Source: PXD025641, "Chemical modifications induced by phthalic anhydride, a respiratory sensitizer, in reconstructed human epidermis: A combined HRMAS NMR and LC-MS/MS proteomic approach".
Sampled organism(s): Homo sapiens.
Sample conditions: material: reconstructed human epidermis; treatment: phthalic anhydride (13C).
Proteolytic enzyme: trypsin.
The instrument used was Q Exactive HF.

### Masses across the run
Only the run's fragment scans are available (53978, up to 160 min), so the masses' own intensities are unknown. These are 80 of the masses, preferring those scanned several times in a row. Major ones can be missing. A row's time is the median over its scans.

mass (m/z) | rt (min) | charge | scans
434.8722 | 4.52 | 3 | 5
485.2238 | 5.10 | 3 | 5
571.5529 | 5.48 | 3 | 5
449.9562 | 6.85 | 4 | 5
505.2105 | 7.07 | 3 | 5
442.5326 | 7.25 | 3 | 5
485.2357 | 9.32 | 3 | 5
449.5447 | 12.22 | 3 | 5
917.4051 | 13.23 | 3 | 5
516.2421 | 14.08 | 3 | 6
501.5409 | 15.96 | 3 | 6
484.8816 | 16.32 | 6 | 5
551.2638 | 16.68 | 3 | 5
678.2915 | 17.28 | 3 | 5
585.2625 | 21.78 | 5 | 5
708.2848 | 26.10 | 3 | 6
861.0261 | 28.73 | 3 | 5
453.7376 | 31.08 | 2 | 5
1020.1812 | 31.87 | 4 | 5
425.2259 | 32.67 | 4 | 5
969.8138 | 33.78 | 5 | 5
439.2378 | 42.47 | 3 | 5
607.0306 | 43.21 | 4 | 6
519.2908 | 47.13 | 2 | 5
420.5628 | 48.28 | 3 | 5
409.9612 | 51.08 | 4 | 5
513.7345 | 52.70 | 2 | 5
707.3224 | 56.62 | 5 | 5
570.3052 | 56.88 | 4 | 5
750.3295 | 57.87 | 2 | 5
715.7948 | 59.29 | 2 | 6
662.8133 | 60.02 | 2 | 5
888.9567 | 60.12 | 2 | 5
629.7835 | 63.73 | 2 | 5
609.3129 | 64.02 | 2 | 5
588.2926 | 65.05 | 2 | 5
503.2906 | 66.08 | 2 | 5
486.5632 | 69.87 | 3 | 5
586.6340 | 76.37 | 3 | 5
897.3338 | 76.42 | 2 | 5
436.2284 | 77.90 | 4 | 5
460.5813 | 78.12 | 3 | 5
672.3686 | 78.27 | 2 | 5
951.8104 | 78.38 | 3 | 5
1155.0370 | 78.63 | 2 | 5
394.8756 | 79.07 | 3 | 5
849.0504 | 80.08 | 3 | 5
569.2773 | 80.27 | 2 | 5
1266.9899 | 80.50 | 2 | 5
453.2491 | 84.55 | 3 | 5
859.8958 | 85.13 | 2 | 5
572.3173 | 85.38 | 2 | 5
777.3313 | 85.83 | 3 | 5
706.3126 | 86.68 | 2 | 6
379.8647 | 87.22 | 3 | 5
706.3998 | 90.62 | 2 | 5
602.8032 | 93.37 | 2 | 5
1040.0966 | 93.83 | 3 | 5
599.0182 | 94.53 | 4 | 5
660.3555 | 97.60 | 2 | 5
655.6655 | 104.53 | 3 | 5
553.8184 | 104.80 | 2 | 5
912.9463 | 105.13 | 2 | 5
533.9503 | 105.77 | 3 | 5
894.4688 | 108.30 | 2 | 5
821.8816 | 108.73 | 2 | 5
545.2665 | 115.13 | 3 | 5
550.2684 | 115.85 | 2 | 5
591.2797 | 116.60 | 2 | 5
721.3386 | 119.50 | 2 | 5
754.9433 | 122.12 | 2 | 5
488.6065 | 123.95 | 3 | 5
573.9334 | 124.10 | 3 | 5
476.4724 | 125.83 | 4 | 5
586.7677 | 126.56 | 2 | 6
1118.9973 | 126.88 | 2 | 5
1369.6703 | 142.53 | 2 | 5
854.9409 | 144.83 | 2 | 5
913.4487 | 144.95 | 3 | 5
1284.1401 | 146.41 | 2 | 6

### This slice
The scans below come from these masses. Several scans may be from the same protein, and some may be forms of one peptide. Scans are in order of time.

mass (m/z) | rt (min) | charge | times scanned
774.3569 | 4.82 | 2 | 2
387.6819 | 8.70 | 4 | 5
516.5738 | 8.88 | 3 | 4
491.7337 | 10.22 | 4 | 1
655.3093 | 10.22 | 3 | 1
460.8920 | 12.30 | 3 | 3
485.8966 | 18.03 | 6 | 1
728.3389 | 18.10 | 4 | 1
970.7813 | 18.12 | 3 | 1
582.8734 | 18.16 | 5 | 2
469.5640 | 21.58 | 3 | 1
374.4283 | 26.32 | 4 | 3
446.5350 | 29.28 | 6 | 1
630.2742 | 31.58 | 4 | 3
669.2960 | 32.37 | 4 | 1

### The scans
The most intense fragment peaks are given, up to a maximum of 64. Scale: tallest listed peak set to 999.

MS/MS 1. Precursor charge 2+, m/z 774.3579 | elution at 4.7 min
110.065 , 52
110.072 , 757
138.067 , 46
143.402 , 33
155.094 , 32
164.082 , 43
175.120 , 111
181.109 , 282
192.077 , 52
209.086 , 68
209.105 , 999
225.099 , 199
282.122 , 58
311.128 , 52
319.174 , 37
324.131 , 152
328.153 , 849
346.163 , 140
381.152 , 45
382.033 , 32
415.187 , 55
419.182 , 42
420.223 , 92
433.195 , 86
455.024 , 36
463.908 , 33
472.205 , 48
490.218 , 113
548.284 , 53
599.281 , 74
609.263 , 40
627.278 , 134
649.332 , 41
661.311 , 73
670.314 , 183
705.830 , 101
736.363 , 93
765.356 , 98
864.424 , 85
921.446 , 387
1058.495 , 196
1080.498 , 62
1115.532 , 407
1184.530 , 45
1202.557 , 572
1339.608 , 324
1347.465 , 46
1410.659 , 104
Assignments: imm. H = 110.072; y1 = 175.120; a2 = 181.109; b2 = 209.105; internal HS = 225.099; internal HSG = 282.122; y3 = 319.174; b3-H2O = 328.153; b3 = 346.163; b4-H2O = 415.187; internal HSGH = 419.182; y4 = 420.223; b4 = 433.195; b5-H2O = 472.205; b5 = 490.218; y5 = 548.284; a6 = 599.281; b6-H2O = 609.263; b6 = 627.278; y6 = 649.332; y13-H2O 2+ = 661.311; y13 2+ = 670.314; y14 2+ = 705.830; y7 = 736.363; precursor-H2O 2+ = 765.356; y8 = 864.424; y9 = 921.446; y10 = 1058.495; y11 = 1115.532; y12 = 1202.557; y13 = 1339.608; y14 = 1410.659
Candidates:
1. HAHSGHGQSTQTGSR (confidence 99%)

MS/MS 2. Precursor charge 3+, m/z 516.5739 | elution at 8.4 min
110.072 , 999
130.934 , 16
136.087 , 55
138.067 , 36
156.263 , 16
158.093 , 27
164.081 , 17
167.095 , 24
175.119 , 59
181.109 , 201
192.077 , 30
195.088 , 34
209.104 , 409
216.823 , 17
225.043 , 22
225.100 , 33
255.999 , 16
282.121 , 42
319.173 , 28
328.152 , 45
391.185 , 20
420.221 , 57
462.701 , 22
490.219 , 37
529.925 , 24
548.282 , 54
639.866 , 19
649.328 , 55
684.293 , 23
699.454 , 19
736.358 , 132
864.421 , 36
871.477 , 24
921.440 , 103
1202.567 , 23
The same neutral mass as scan 1, in a different charge state, but 4 min later. Recurring here: that scan's y3, y4, y5, y6, y7, y8, y9 and y12.
Assignments: imm. H = 110.072; y1-NH3 = 158.093; internal GH-CO = 167.095; y1 = 175.119; a2 = 181.109; internal GH = 195.088; b2 = 209.104; internal HS = 225.100; internal HSG = 282.121; y3 = 319.173; b3-H2O = 328.152; y4 = 420.221; b5 = 490.219; y5 = 548.282; y6 = 649.328; b7 = 684.293; y7 = 736.358; y8 = 864.421; y9 = 921.440; y12 = 1202.567
Candidates:
1. HAHSGHGQSTQTGSR (confidence 99%)

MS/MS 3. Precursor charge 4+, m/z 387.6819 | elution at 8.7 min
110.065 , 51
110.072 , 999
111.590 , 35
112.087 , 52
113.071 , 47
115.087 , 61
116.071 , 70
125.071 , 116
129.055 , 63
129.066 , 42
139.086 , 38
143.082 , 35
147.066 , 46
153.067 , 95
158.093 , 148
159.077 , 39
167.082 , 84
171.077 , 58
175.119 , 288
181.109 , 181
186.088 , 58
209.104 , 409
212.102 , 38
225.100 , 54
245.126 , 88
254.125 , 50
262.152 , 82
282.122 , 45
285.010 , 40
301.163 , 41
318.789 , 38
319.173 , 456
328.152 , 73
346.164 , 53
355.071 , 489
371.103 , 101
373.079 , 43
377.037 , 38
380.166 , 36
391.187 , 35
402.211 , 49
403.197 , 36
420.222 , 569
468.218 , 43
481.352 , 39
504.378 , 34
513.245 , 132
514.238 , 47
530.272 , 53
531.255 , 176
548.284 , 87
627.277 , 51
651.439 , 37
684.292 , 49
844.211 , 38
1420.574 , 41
The same neutral mass as scan 2, at another charge and at about the same time. Recurring here: scan 2's b2, b7, y1, y3, y4 and y5.
Assignments: imm. H = 110.072; imm. R-NH3 = 112.087; y1-NH3 = 158.093; internal TG = 159.077; y1 = 175.119; a2 = 181.109; internal GQ = 186.088; b2 = 209.104; internal HS = 225.100; y2-NH3 = 245.126; y2 = 262.152; internal HSG = 282.122; y3-H2O = 301.163; y3 = 319.173; b3-H2O = 328.152; b3 = 346.164; internal GHGQ = 380.166; y4-H2O = 402.211; y4-NH3 = 403.197; y4 = 420.222; y5-H2O = 530.272; y5-NH3 = 531.255; y5 = 548.284; b6 = 627.277; b7 = 684.292
Candidates:
1. HAHSGHGQSTQTGSR (confidence 99%)

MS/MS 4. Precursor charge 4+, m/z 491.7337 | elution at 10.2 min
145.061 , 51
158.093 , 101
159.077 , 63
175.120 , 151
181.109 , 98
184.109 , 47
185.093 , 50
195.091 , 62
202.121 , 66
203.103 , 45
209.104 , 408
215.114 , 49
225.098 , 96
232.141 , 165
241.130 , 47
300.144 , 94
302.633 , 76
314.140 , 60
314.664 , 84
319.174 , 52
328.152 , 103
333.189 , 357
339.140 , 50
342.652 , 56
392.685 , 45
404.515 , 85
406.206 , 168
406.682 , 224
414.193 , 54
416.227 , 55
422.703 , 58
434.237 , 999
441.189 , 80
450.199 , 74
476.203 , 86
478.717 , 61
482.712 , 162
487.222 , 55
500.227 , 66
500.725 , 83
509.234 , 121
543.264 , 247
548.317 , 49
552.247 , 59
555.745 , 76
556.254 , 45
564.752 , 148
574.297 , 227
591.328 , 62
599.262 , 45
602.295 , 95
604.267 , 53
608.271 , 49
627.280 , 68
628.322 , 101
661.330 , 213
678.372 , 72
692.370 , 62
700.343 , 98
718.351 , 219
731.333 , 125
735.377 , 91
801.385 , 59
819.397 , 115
Relative to scan 1, the neutral mass is about 416.20 Da heavier. The peaks in common include that scan's b2, b6 and y1. Moved by the same mass: scan 1's y3 to 735.377 (y7 here).
Assignments: internal SG = 145.061; y1-NH3 = 158.093; internal TG = 159.077; y1 = 175.120; a2 = 181.109; internal TT-H2O = 185.093; internal TT = 203.103; b2 = 209.104; y2-NH3 = 215.114; internal HS = 225.098; y2 = 232.141; b6 2+ = 314.140; b3-H2O = 328.152; y3 = 333.189; internal SGHG = 339.140; b7 2+ = 342.652; b8 2+ = 406.682; y4-H2O = 416.227; y4 = 434.237; b9-H2O 2+ = 441.189; b9 2+ = 450.199; b10 2+ = 500.725; b11-H2O 2+ = 555.745; b11 2+ = 564.752; y5-NH3 = 574.297; y5 = 591.328; b6 = 627.280; y6-NH3 = 661.330; y7-NH3 = 718.351; y7 = 735.377; y8-NH3 = 819.397
Candidates:
1. HAHSGHGQSTQTGSR[Deamidated]TTGR (confidence 90%)

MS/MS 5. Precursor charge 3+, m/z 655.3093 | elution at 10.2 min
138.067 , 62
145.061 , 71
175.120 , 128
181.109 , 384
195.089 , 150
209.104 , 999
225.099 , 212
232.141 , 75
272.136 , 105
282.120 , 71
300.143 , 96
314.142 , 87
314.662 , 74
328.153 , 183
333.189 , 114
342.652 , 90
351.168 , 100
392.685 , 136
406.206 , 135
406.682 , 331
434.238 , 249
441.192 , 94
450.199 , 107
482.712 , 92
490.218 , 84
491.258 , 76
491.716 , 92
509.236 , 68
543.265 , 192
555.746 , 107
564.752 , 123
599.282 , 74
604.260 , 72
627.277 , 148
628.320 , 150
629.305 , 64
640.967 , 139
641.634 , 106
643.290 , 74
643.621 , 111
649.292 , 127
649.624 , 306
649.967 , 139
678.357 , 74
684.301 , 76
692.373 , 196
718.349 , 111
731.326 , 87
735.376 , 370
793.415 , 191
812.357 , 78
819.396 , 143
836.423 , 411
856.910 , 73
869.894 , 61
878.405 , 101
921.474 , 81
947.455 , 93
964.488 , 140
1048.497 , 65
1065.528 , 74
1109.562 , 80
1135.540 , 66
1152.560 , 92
The same neutral mass as scan 4, at another charge and at about the same time. Shared peaks include that scan's b8 2+, b9 2+, b11 2+, y1, y2, y3, y4 and y7.
Assignments: internal SG = 145.061; y1 = 175.120; a2 = 181.109; internal GH = 195.089; b2 = 209.104; internal HS = 225.099; y2 = 232.141; internal HSG = 282.120; b6 2+ = 314.142; b3-H2O = 328.153; y3 = 333.189; b7 2+ = 342.652; b8 2+ = 406.682; y4 = 434.238; b9-H2O 2+ = 441.192; b9 2+ = 450.199; b5 = 490.218; b10-H2O 2+ = 491.716; b11-H2O 2+ = 555.746; b11 2+ = 564.752; a6 = 599.282; b6 = 627.277; y6 = 678.357; b7 = 684.301; y7-NH3 = 718.349; y7 = 735.376; b8 = 812.357; y8-NH3 = 819.396; y8 = 836.423; y17-NH3 2+ = 869.894; y17 2+ = 878.405; y9-NH3 = 947.455; y9 = 964.488; y10-NH3 = 1048.497; y10 = 1065.528; y11-NH3 = 1135.540; y11 = 1152.560
Candidates:
1. HAHSGHGQSTQTGSR[Deamidated]TTGR (confidence 90%)

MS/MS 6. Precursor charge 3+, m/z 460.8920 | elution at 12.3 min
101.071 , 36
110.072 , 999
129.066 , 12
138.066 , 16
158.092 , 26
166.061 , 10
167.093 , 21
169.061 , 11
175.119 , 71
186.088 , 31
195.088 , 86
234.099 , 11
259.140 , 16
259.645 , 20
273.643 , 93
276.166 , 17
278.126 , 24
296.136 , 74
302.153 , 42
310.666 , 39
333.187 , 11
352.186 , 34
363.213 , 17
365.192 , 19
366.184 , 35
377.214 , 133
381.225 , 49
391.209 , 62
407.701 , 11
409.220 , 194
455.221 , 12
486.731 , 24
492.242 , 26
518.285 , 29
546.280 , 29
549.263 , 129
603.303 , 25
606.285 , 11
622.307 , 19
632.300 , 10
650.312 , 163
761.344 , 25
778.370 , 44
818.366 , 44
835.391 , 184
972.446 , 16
Assignments: imm. Q = 101.071; imm. H = 110.072; y1-NH3 = 158.092; a2 = 167.093; y1 = 175.119; internal GQ = 186.088; b2 = 195.088; y2-NH3 = 259.140; b5 2+ = 273.643; y2 = 276.166; b3-H2O = 278.126; b3 = 296.136; b6 2+ = 302.153; b7 2+ = 366.184; y3 = 377.214; a4 = 381.225; b4-H2O = 391.209; b8-H2O 2+ = 407.701; b4 = 409.220; precursor-NH3 3+ = 455.221; y9 2+ = 486.731; y4 = 492.242; a5 = 518.285; b5 = 546.280; y5 = 549.263; b6 = 603.303; y12 2+ = 622.307; y6-H2O = 632.300; y6 = 650.312; y7-NH3 = 761.344; y7 = 778.370; y8-NH3 = 818.366; y8 = 835.391; y9 = 972.446
Candidates:
1. HGTIHGQTGDTTR (confidence 99%)

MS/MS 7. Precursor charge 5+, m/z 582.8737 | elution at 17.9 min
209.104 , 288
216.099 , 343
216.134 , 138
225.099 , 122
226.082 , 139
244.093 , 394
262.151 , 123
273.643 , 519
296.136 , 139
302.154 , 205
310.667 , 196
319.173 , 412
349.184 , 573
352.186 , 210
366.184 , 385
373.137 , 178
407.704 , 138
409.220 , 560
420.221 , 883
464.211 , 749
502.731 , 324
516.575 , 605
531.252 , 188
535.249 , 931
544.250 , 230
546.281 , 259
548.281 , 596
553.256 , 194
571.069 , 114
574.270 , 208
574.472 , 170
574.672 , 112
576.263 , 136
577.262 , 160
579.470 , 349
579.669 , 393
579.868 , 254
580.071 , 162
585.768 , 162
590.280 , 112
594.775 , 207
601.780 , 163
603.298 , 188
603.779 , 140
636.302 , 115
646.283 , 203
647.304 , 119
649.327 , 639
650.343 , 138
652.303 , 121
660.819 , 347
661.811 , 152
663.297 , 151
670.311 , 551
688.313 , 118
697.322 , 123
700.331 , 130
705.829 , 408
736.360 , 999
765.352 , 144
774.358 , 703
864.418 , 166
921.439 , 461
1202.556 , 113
Assignments: internal HA = 209.104; internal QS = 216.099; internal HS = 225.099; y2 = 262.151; b5 2+ = 273.643; b3 = 296.136; b6 2+ = 302.154; y3 = 319.173; b7 2+ = 366.184; b8-H2O 2+ = 407.704; b4 = 409.220; y4 = 420.221; b10 2+ = 502.731; y15 3+ = 516.575; y5-NH3 = 531.252; b11-H2O 2+ = 544.250; b5 = 546.281; y5 = 548.281; b11 2+ = 553.256; b12-H2O 2+ = 594.775; y12 2+ = 601.780; b6 = 603.298; b12 2+ = 603.779; y6 = 649.327; y13 2+ = 670.311; y14-NH3 2+ = 697.322; y14 2+ = 705.829; y7 = 736.360; y15-H2O 2+ = 765.352; y15 2+ = 774.358; y8 = 864.418; y9 = 921.439; y12 = 1202.556
Candidates:
1. HGTIHGQTGDTTRHAHSGHGQSTQTGSR isolated at M+1 (confidence 98%)

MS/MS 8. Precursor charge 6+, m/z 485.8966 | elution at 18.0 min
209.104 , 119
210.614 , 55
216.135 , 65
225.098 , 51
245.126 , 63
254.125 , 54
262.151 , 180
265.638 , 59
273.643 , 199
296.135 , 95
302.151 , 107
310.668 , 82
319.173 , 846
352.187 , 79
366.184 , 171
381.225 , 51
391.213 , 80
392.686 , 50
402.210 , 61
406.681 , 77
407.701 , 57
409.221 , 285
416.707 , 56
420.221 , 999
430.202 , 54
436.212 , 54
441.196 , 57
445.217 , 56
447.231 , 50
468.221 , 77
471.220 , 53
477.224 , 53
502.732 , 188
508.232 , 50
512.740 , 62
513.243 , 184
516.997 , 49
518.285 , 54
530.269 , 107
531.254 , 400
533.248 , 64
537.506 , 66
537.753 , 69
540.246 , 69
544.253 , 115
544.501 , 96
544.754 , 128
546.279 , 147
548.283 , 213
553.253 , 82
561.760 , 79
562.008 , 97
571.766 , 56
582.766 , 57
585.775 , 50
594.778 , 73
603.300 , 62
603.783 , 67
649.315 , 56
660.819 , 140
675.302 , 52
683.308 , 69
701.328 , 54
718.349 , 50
Assignments: internal HA = 209.104; y4 2+ = 210.614; internal HS = 225.098; y2-NH3 = 245.126; y2 = 262.151; y5-H2O 2+ = 265.638; b5 2+ = 273.643; b3 = 296.135; b6 2+ = 302.151; y3 = 319.173; b7 2+ = 366.184; a4 = 381.225; b4-H2O = 391.213; y4-H2O = 402.210; b8-H2O 2+ = 407.701; b4 = 409.221; b8 2+ = 416.707; y4 = 420.221; b9-H2O 2+ = 436.212; b9 2+ = 445.217; b10 2+ = 502.732; a5 = 518.285; y5-H2O = 530.269; y5-NH3 = 531.254; b11-H2O 2+ = 544.253; b11-H2O 2+ isotope = 544.754; b5 = 546.279; y5 = 548.283; b11 2+ = 553.253; b12-H2O 2+ = 594.778; b6 = 603.300; b12 2+ = 603.783; y7-H2O = 718.349
Candidates:
1. HGTIHGQTGDTTRHAHSGHGQSTQTGSR isolated at M+1 (confidence 90%)
2. HGTIHGQTGDTTRHAHSGHGQ[Deamidated]STQTGSR (confidence 10%)
The extra dalton could be deamidation or an isotope peak.

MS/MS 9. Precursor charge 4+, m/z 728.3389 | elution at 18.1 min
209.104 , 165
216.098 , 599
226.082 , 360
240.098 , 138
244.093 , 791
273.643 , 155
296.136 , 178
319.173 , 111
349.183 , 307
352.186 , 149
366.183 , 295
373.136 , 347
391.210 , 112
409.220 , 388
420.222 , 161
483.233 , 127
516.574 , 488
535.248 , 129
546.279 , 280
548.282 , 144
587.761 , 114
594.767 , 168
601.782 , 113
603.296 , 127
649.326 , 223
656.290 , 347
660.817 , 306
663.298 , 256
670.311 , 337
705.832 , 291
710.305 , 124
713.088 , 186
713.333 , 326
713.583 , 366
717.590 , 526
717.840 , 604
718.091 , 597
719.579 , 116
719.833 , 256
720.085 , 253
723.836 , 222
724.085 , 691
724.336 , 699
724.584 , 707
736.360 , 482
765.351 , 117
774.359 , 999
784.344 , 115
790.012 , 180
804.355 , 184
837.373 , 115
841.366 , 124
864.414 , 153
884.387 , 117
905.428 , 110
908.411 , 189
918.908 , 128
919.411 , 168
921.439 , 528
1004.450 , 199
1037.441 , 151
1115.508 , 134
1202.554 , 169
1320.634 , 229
Compared with scan 1, this peptide measures about 1362.63 Da heavier. Recurring here: scan 1's y5, y6, y7, y8, y9, y12, y13 2+ and y14 2+.
Assignments: internal HA = 209.104; internal QS = 216.098; b5 2+ = 273.643; b3 = 296.136; y3 = 319.173; b7 2+ = 366.183; b4-H2O = 391.210; b4 = 409.220; y4 = 420.222; y15 3+ = 516.574; b5 = 546.279; y5 = 548.282; b12-H2O 2+ = 594.767; y12 2+ = 601.782; b6 = 603.296; y6 = 649.326; y13 2+ = 670.311; y14 2+ = 705.832; precursor-H2O 4+ = 723.836; precursor-NH3 4+ = 724.085; precursor-NH3 4+ isotope = 724.336; precursor-NH3 4+ 2nd isotope = 724.584; y7 = 736.360; y15-H2O 2+ = 765.351; y15 2+ = 774.359; y8 = 864.414; y9 = 921.439; b10 = 1004.450; y12 = 1202.554
Candidates:
1. HGTIHGQTGDTTR[Deamidated]HAHSGHGQSTQTGSR (confidence 85%)

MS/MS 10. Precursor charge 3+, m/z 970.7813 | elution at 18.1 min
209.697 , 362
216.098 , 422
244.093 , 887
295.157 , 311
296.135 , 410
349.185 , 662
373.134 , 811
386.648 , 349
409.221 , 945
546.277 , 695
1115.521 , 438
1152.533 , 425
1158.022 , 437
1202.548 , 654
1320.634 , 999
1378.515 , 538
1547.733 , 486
Assignments: b3 = 296.135; b4 = 409.221; b5 = 546.277; y11 = 1115.521; y12 = 1202.548
Candidates:
1. HGTIHGQ[Deamidated]TGDTTRHAHSGHGQSTQTGSR (confidence 35%)
2. HGTIHGQTGDTTRHAHSGHGQSTQTGSR isolated at M+1 (confidence 20%)
The extra dalton could be deamidation or an isotope peak.

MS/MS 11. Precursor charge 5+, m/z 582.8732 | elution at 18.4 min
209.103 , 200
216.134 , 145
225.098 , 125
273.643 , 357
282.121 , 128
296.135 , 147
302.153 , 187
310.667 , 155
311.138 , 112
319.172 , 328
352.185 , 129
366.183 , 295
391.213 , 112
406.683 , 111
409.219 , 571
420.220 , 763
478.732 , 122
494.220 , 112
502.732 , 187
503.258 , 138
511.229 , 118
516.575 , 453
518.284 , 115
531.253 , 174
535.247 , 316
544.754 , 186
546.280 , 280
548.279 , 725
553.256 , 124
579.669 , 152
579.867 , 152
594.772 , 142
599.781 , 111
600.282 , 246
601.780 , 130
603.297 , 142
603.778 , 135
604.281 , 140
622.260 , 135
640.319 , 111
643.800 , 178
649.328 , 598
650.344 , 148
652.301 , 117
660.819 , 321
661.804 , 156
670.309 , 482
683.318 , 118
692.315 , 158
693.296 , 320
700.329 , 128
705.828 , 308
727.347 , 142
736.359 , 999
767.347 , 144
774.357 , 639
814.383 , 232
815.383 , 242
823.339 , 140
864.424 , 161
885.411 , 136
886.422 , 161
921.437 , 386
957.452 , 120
Assignments: internal HA = 209.103; internal HS = 225.098; b5 2+ = 273.643; internal HSG = 282.121; b3 = 296.135; b6 2+ = 302.153; y3 = 319.172; b7 2+ = 366.183; b4-H2O = 391.213; b4 = 409.219; y4 = 420.220; b10-NH3 2+ = 494.220; b10 2+ = 502.732; y15 3+ = 516.575; a5 = 518.284; y5-NH3 = 531.253; b5 = 546.280; y5 = 548.279; b11 2+ = 553.256; b12-H2O 2+ = 594.772; y12 2+ = 601.780; b6 = 603.297; b12 2+ = 603.778; b12 2+ isotope = 604.281; y6 = 649.328; y13 2+ = 670.309; y14 2+ = 705.828; y7 = 736.359; y15 2+ = 774.357; b8-NH3 = 815.383; y8 = 864.424; y9 = 921.437
Candidates:
1. HGTIHGQTGDTTRHAHSGHGQSTQTGSR isolated at M+1 (confidence 95%)

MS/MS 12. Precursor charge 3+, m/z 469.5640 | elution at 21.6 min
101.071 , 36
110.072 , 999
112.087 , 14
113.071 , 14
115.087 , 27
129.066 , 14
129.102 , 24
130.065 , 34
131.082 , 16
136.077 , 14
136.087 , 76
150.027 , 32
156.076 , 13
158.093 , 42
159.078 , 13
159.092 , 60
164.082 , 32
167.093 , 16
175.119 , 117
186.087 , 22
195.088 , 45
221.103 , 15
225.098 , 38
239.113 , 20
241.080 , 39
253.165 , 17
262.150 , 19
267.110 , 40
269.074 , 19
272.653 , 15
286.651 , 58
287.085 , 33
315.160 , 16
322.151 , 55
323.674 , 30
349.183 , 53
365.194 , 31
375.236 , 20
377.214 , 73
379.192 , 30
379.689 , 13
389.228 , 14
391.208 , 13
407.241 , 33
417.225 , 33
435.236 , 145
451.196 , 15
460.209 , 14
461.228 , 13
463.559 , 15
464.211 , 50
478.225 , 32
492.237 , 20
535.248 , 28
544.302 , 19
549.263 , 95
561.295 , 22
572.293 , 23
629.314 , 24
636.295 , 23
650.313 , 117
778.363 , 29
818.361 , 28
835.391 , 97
Compared with scan 6, this peptide measures about 26.02 Da heavier. The peaks in common include scan 6's y1, y3, y4, y5, y6, y7 and y8. Moved by the same mass, divided by the ion's charge: that scan's b2 to 221.103, b3 to 322.151, b4 to 435.236, b5 to 572.293, b5 2+ to 286.651.
Assignments: imm. Q = 101.071; imm. H = 110.072; imm. R-NH3 = 112.087; internal GT-CO = 131.082; a1 = 136.087; y1-NH3 = 158.093; internal GT = 159.078; b1 = 164.082; internal HG-CO = 167.093; y1 = 175.119; internal GQ = 186.087; internal HG = 195.088; b2 = 221.103; b5 2+ = 286.651; b6 2+ = 315.160; b3 = 322.151; y3 = 377.214; b7 2+ = 379.192; a4 = 407.241; b4-H2O = 417.225; b4 = 435.236; precursor-H2O 3+ = 463.559; y4 = 492.237; a5 = 544.302; y5 = 549.263; b5 = 572.293; b6 = 629.314; y6 = 650.313; y7 = 778.363; y8-NH3 = 818.361; y8 = 835.391
Candidates:
1. [Delta:H(2)C(2)]-HGTIHGQTGDTTR (confidence 85%)

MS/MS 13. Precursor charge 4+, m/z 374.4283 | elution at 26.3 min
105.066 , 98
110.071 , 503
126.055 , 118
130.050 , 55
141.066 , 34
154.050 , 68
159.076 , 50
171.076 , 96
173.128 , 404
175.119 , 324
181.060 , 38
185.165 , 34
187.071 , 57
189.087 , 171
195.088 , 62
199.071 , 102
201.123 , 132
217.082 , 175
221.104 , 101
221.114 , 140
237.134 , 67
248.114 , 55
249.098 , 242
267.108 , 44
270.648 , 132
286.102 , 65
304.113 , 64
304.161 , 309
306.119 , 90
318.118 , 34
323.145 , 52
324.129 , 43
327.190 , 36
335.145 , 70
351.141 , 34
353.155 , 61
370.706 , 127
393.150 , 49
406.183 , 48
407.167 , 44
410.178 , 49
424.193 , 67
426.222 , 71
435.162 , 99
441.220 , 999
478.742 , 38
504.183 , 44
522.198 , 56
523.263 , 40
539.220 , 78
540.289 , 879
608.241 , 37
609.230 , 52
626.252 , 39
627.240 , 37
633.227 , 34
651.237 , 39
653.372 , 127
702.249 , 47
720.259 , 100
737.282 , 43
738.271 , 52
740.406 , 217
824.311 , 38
Assignments: imm. H = 110.071; internal GE-CO = 159.076; internal SI-CO = 173.128; y1 = 175.119; internal GE = 187.071; internal ES-CO = 189.087; internal HG = 195.088; b2-NH3 = 199.071; internal SI = 201.123; internal ES = 217.082; y3 2+ = 221.114; internal VH = 237.134; internal HE-H2O = 249.098; internal HE = 267.108; y4 2+ = 270.648; internal SES-H2O = 286.102; internal SES = 304.113; y2 = 304.161; internal HGE-H2O = 306.119; internal QHG = 323.145; internal HGE = 324.129; y5 2+ = 327.190; b3-H2O = 335.145; b3 = 353.155; y6 2+ = 370.706; b4-NH3 = 393.150; b4 = 410.178; y3-NH3 = 424.193; y7-H2O 2+ = 426.222; y3 = 441.220; y8 2+ = 478.742; b5-NH3 = 522.198; y4-NH3 = 523.263; b5 = 539.220; y4 = 540.289; b6-H2O = 608.241; b6-NH3 = 609.230; b6 = 626.252; y5 = 653.372; b7-H2O = 737.282; b7-NH3 = 738.271; y6 = 740.406; b8-H2O = 824.311
Candidates:
1. SQHGESESIVHER (confidence 95%)

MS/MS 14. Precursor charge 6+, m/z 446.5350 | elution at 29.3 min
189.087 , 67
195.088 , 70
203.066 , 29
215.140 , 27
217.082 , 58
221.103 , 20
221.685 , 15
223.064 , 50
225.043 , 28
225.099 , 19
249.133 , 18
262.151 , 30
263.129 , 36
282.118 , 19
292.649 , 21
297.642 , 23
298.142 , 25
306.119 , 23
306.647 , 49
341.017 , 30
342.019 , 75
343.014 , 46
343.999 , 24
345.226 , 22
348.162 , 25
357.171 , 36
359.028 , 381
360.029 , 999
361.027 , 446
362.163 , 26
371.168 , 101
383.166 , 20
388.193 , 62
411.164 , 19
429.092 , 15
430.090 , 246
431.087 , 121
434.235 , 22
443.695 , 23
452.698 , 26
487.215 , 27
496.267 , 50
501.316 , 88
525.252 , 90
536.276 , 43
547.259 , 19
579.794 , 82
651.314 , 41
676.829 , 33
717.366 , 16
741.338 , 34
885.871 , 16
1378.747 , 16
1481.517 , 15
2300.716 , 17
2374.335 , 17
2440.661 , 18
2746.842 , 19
Assignments: y2 = 262.151; b5 2+ = 263.129; b6-H2O 2+ = 297.642; b6 2+ = 306.647; b7-H2O 2+ = 362.163; b7 2+ = 371.168; b4 = 388.193; y7 2+ = 434.235; precursor-NH3 6+ = 443.695; b8 2+ = 452.698; b9-H2O 2+ = 487.215; y4 = 496.267; b5 = 525.252; y9 2+ = 536.276; y10 2+ = 579.794; y12 2+ = 676.829; b7 = 741.338
Candidates:
1. RSSGHSEYSDSEGHSGFSQRPHSR (confidence 90%)

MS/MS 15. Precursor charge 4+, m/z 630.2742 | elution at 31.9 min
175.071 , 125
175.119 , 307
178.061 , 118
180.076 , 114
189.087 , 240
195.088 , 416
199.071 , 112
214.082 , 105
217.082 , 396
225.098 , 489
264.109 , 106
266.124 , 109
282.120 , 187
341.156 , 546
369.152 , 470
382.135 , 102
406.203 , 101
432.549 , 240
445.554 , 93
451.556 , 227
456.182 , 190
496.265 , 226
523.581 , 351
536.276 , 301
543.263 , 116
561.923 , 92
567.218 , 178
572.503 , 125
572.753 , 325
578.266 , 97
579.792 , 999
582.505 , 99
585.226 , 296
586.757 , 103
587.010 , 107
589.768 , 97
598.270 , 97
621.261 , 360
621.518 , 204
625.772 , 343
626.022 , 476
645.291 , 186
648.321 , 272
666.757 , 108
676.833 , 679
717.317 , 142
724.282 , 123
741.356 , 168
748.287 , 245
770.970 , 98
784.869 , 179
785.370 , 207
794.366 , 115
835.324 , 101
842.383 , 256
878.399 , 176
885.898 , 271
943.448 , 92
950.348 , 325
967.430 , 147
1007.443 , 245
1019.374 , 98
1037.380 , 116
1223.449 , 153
Relative to scan 14, the neutral mass is about 156.10 Da lighter. Recurring here: that scan's y4, y9 2+, y10 2+ and y12 2+. Moved by the same mass: scan 14's b5 to 369.152 (b4 here), b7 to 585.226 (b6 here).
Assignments: b2 = 175.071; y1 = 175.119; internal SE-CO = 189.087; internal GH = 195.088; internal SE-H2O = 199.071; b3-H2O = 214.082; internal SE = 217.082; internal HS = 225.098; internal SGH-H2O = 264.109; internal SGH = 282.120; a4 = 341.156; b4 = 369.152; y11 3+ = 432.549; y12 3+ = 451.556; b5 = 456.182; y4 = 496.265; y14 3+ = 523.581; y9 2+ = 536.276; y15 3+ = 561.923; b6-H2O = 567.218; y20 4+ = 572.503; y20 4+ isotope = 572.753; y10 2+ = 579.792; b6 = 585.226; y21 4+ = 586.757; y21 4+ isotope = 587.010; precursor-H2O 4+ = 625.772; precursor-NH3 4+ = 626.022; y17 3+ = 645.291; y11 2+ = 648.321; y12 2+ = 676.833; y19 3+ = 717.317; y13 2+ = 741.356; b7 = 748.287; y14 2+ = 784.869; y14 2+ isotope = 785.370; b8 = 835.324; y15 2+ = 842.383; y16 2+ = 885.898; b9 = 950.348; y17 2+ = 967.430; b10-H2O = 1019.374; b10 = 1037.380; b12 = 1223.449
Candidates:
1. SSGHSEYSDSEGHSGFSQRPHSR (confidence 99%)

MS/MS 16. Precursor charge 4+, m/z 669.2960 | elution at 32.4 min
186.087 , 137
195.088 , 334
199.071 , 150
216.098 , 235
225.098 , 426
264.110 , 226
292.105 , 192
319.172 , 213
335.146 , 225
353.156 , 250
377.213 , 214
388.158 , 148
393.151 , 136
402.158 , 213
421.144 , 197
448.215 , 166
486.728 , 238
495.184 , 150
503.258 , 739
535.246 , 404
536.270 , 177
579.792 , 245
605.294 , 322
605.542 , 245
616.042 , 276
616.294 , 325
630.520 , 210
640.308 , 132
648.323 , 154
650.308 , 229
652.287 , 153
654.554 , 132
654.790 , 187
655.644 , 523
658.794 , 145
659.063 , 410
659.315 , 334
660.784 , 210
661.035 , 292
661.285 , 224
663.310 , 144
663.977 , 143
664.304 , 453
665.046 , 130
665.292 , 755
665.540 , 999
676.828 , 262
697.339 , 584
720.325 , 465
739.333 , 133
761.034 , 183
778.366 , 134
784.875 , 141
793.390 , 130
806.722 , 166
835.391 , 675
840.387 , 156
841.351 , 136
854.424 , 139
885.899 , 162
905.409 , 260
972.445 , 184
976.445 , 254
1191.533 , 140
Same neutral mass as scan 14, in a different charge state, but 3 min later. Shared peaks include scan 14's y9 2+, y10 2+ and y12 2+.
Assignments: b4-NH3 2+ = 186.087; y9 2+ = 536.270; y10 2+ = 579.792; y11 2+ = 648.323; precursor-NH3 4+ = 665.046; y12 2+ = 676.828; y14 2+ = 784.875; y16 2+ = 885.899
Candidates:
1. RSSGHSEYSDSEGHSGFSQRPHSR (confidence 90%)

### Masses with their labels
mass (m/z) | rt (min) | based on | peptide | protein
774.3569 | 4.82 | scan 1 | HAHSGHGQSTQTGSR | FLG2
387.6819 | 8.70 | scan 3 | HAHSGHGQSTQTGSR | FLG2
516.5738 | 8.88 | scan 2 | HAHSGHGQSTQTGSR | FLG2
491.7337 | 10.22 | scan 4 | HAHSGHGQSTQTGSR[Deamidated]TTGR | FLG2
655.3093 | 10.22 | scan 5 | HAHSGHGQSTQTGSR[Deamidated]TTGR | FLG2
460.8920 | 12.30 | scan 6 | HGTIHGQTGDTTR | FLG2
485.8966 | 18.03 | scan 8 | HGTIHGQTGDTTRHAHSGHGQSTQTGSR isolated at M+1 | FLG2
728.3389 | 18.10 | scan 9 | HGTIHGQTGDTTR[Deamidated]HAHSGHGQSTQTGSR | FLG2
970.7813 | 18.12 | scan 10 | HGTIHGQ[Deamidated]TGDTTRHAHSGHGQSTQTGSR (only a guess) | FLG2, if the peptide is right
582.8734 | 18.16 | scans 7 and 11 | HGTIHGQTGDTTRHAHSGHGQSTQTGSR isolated at M+1 | FLG2
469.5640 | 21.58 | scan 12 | [Delta:H(2)C(2)]-HGTIHGQTGDTTR | FLG2
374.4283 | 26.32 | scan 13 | SQHGESESIVHER | FLG2
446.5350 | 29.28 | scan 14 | RSSGHSEYSDSEGHSGFSQRPHSR | FLG2
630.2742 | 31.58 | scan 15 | SSGHSEYSDSEGHSGFSQRPHSR | FLG2
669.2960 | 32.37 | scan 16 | RSSGHSEYSDSEGHSGFSQRPHSR | FLG2

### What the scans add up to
- Scans 1, 2, 3, 4, 5, 6, 7, 8, 9, 11, 12, 13, 14, 15 and 16: 7 peptides of Filaggrin-2 (FLG2, Q5D862). These scans cover residues 1754-1822 of its 2391 residues. Scan 10 may belong here too.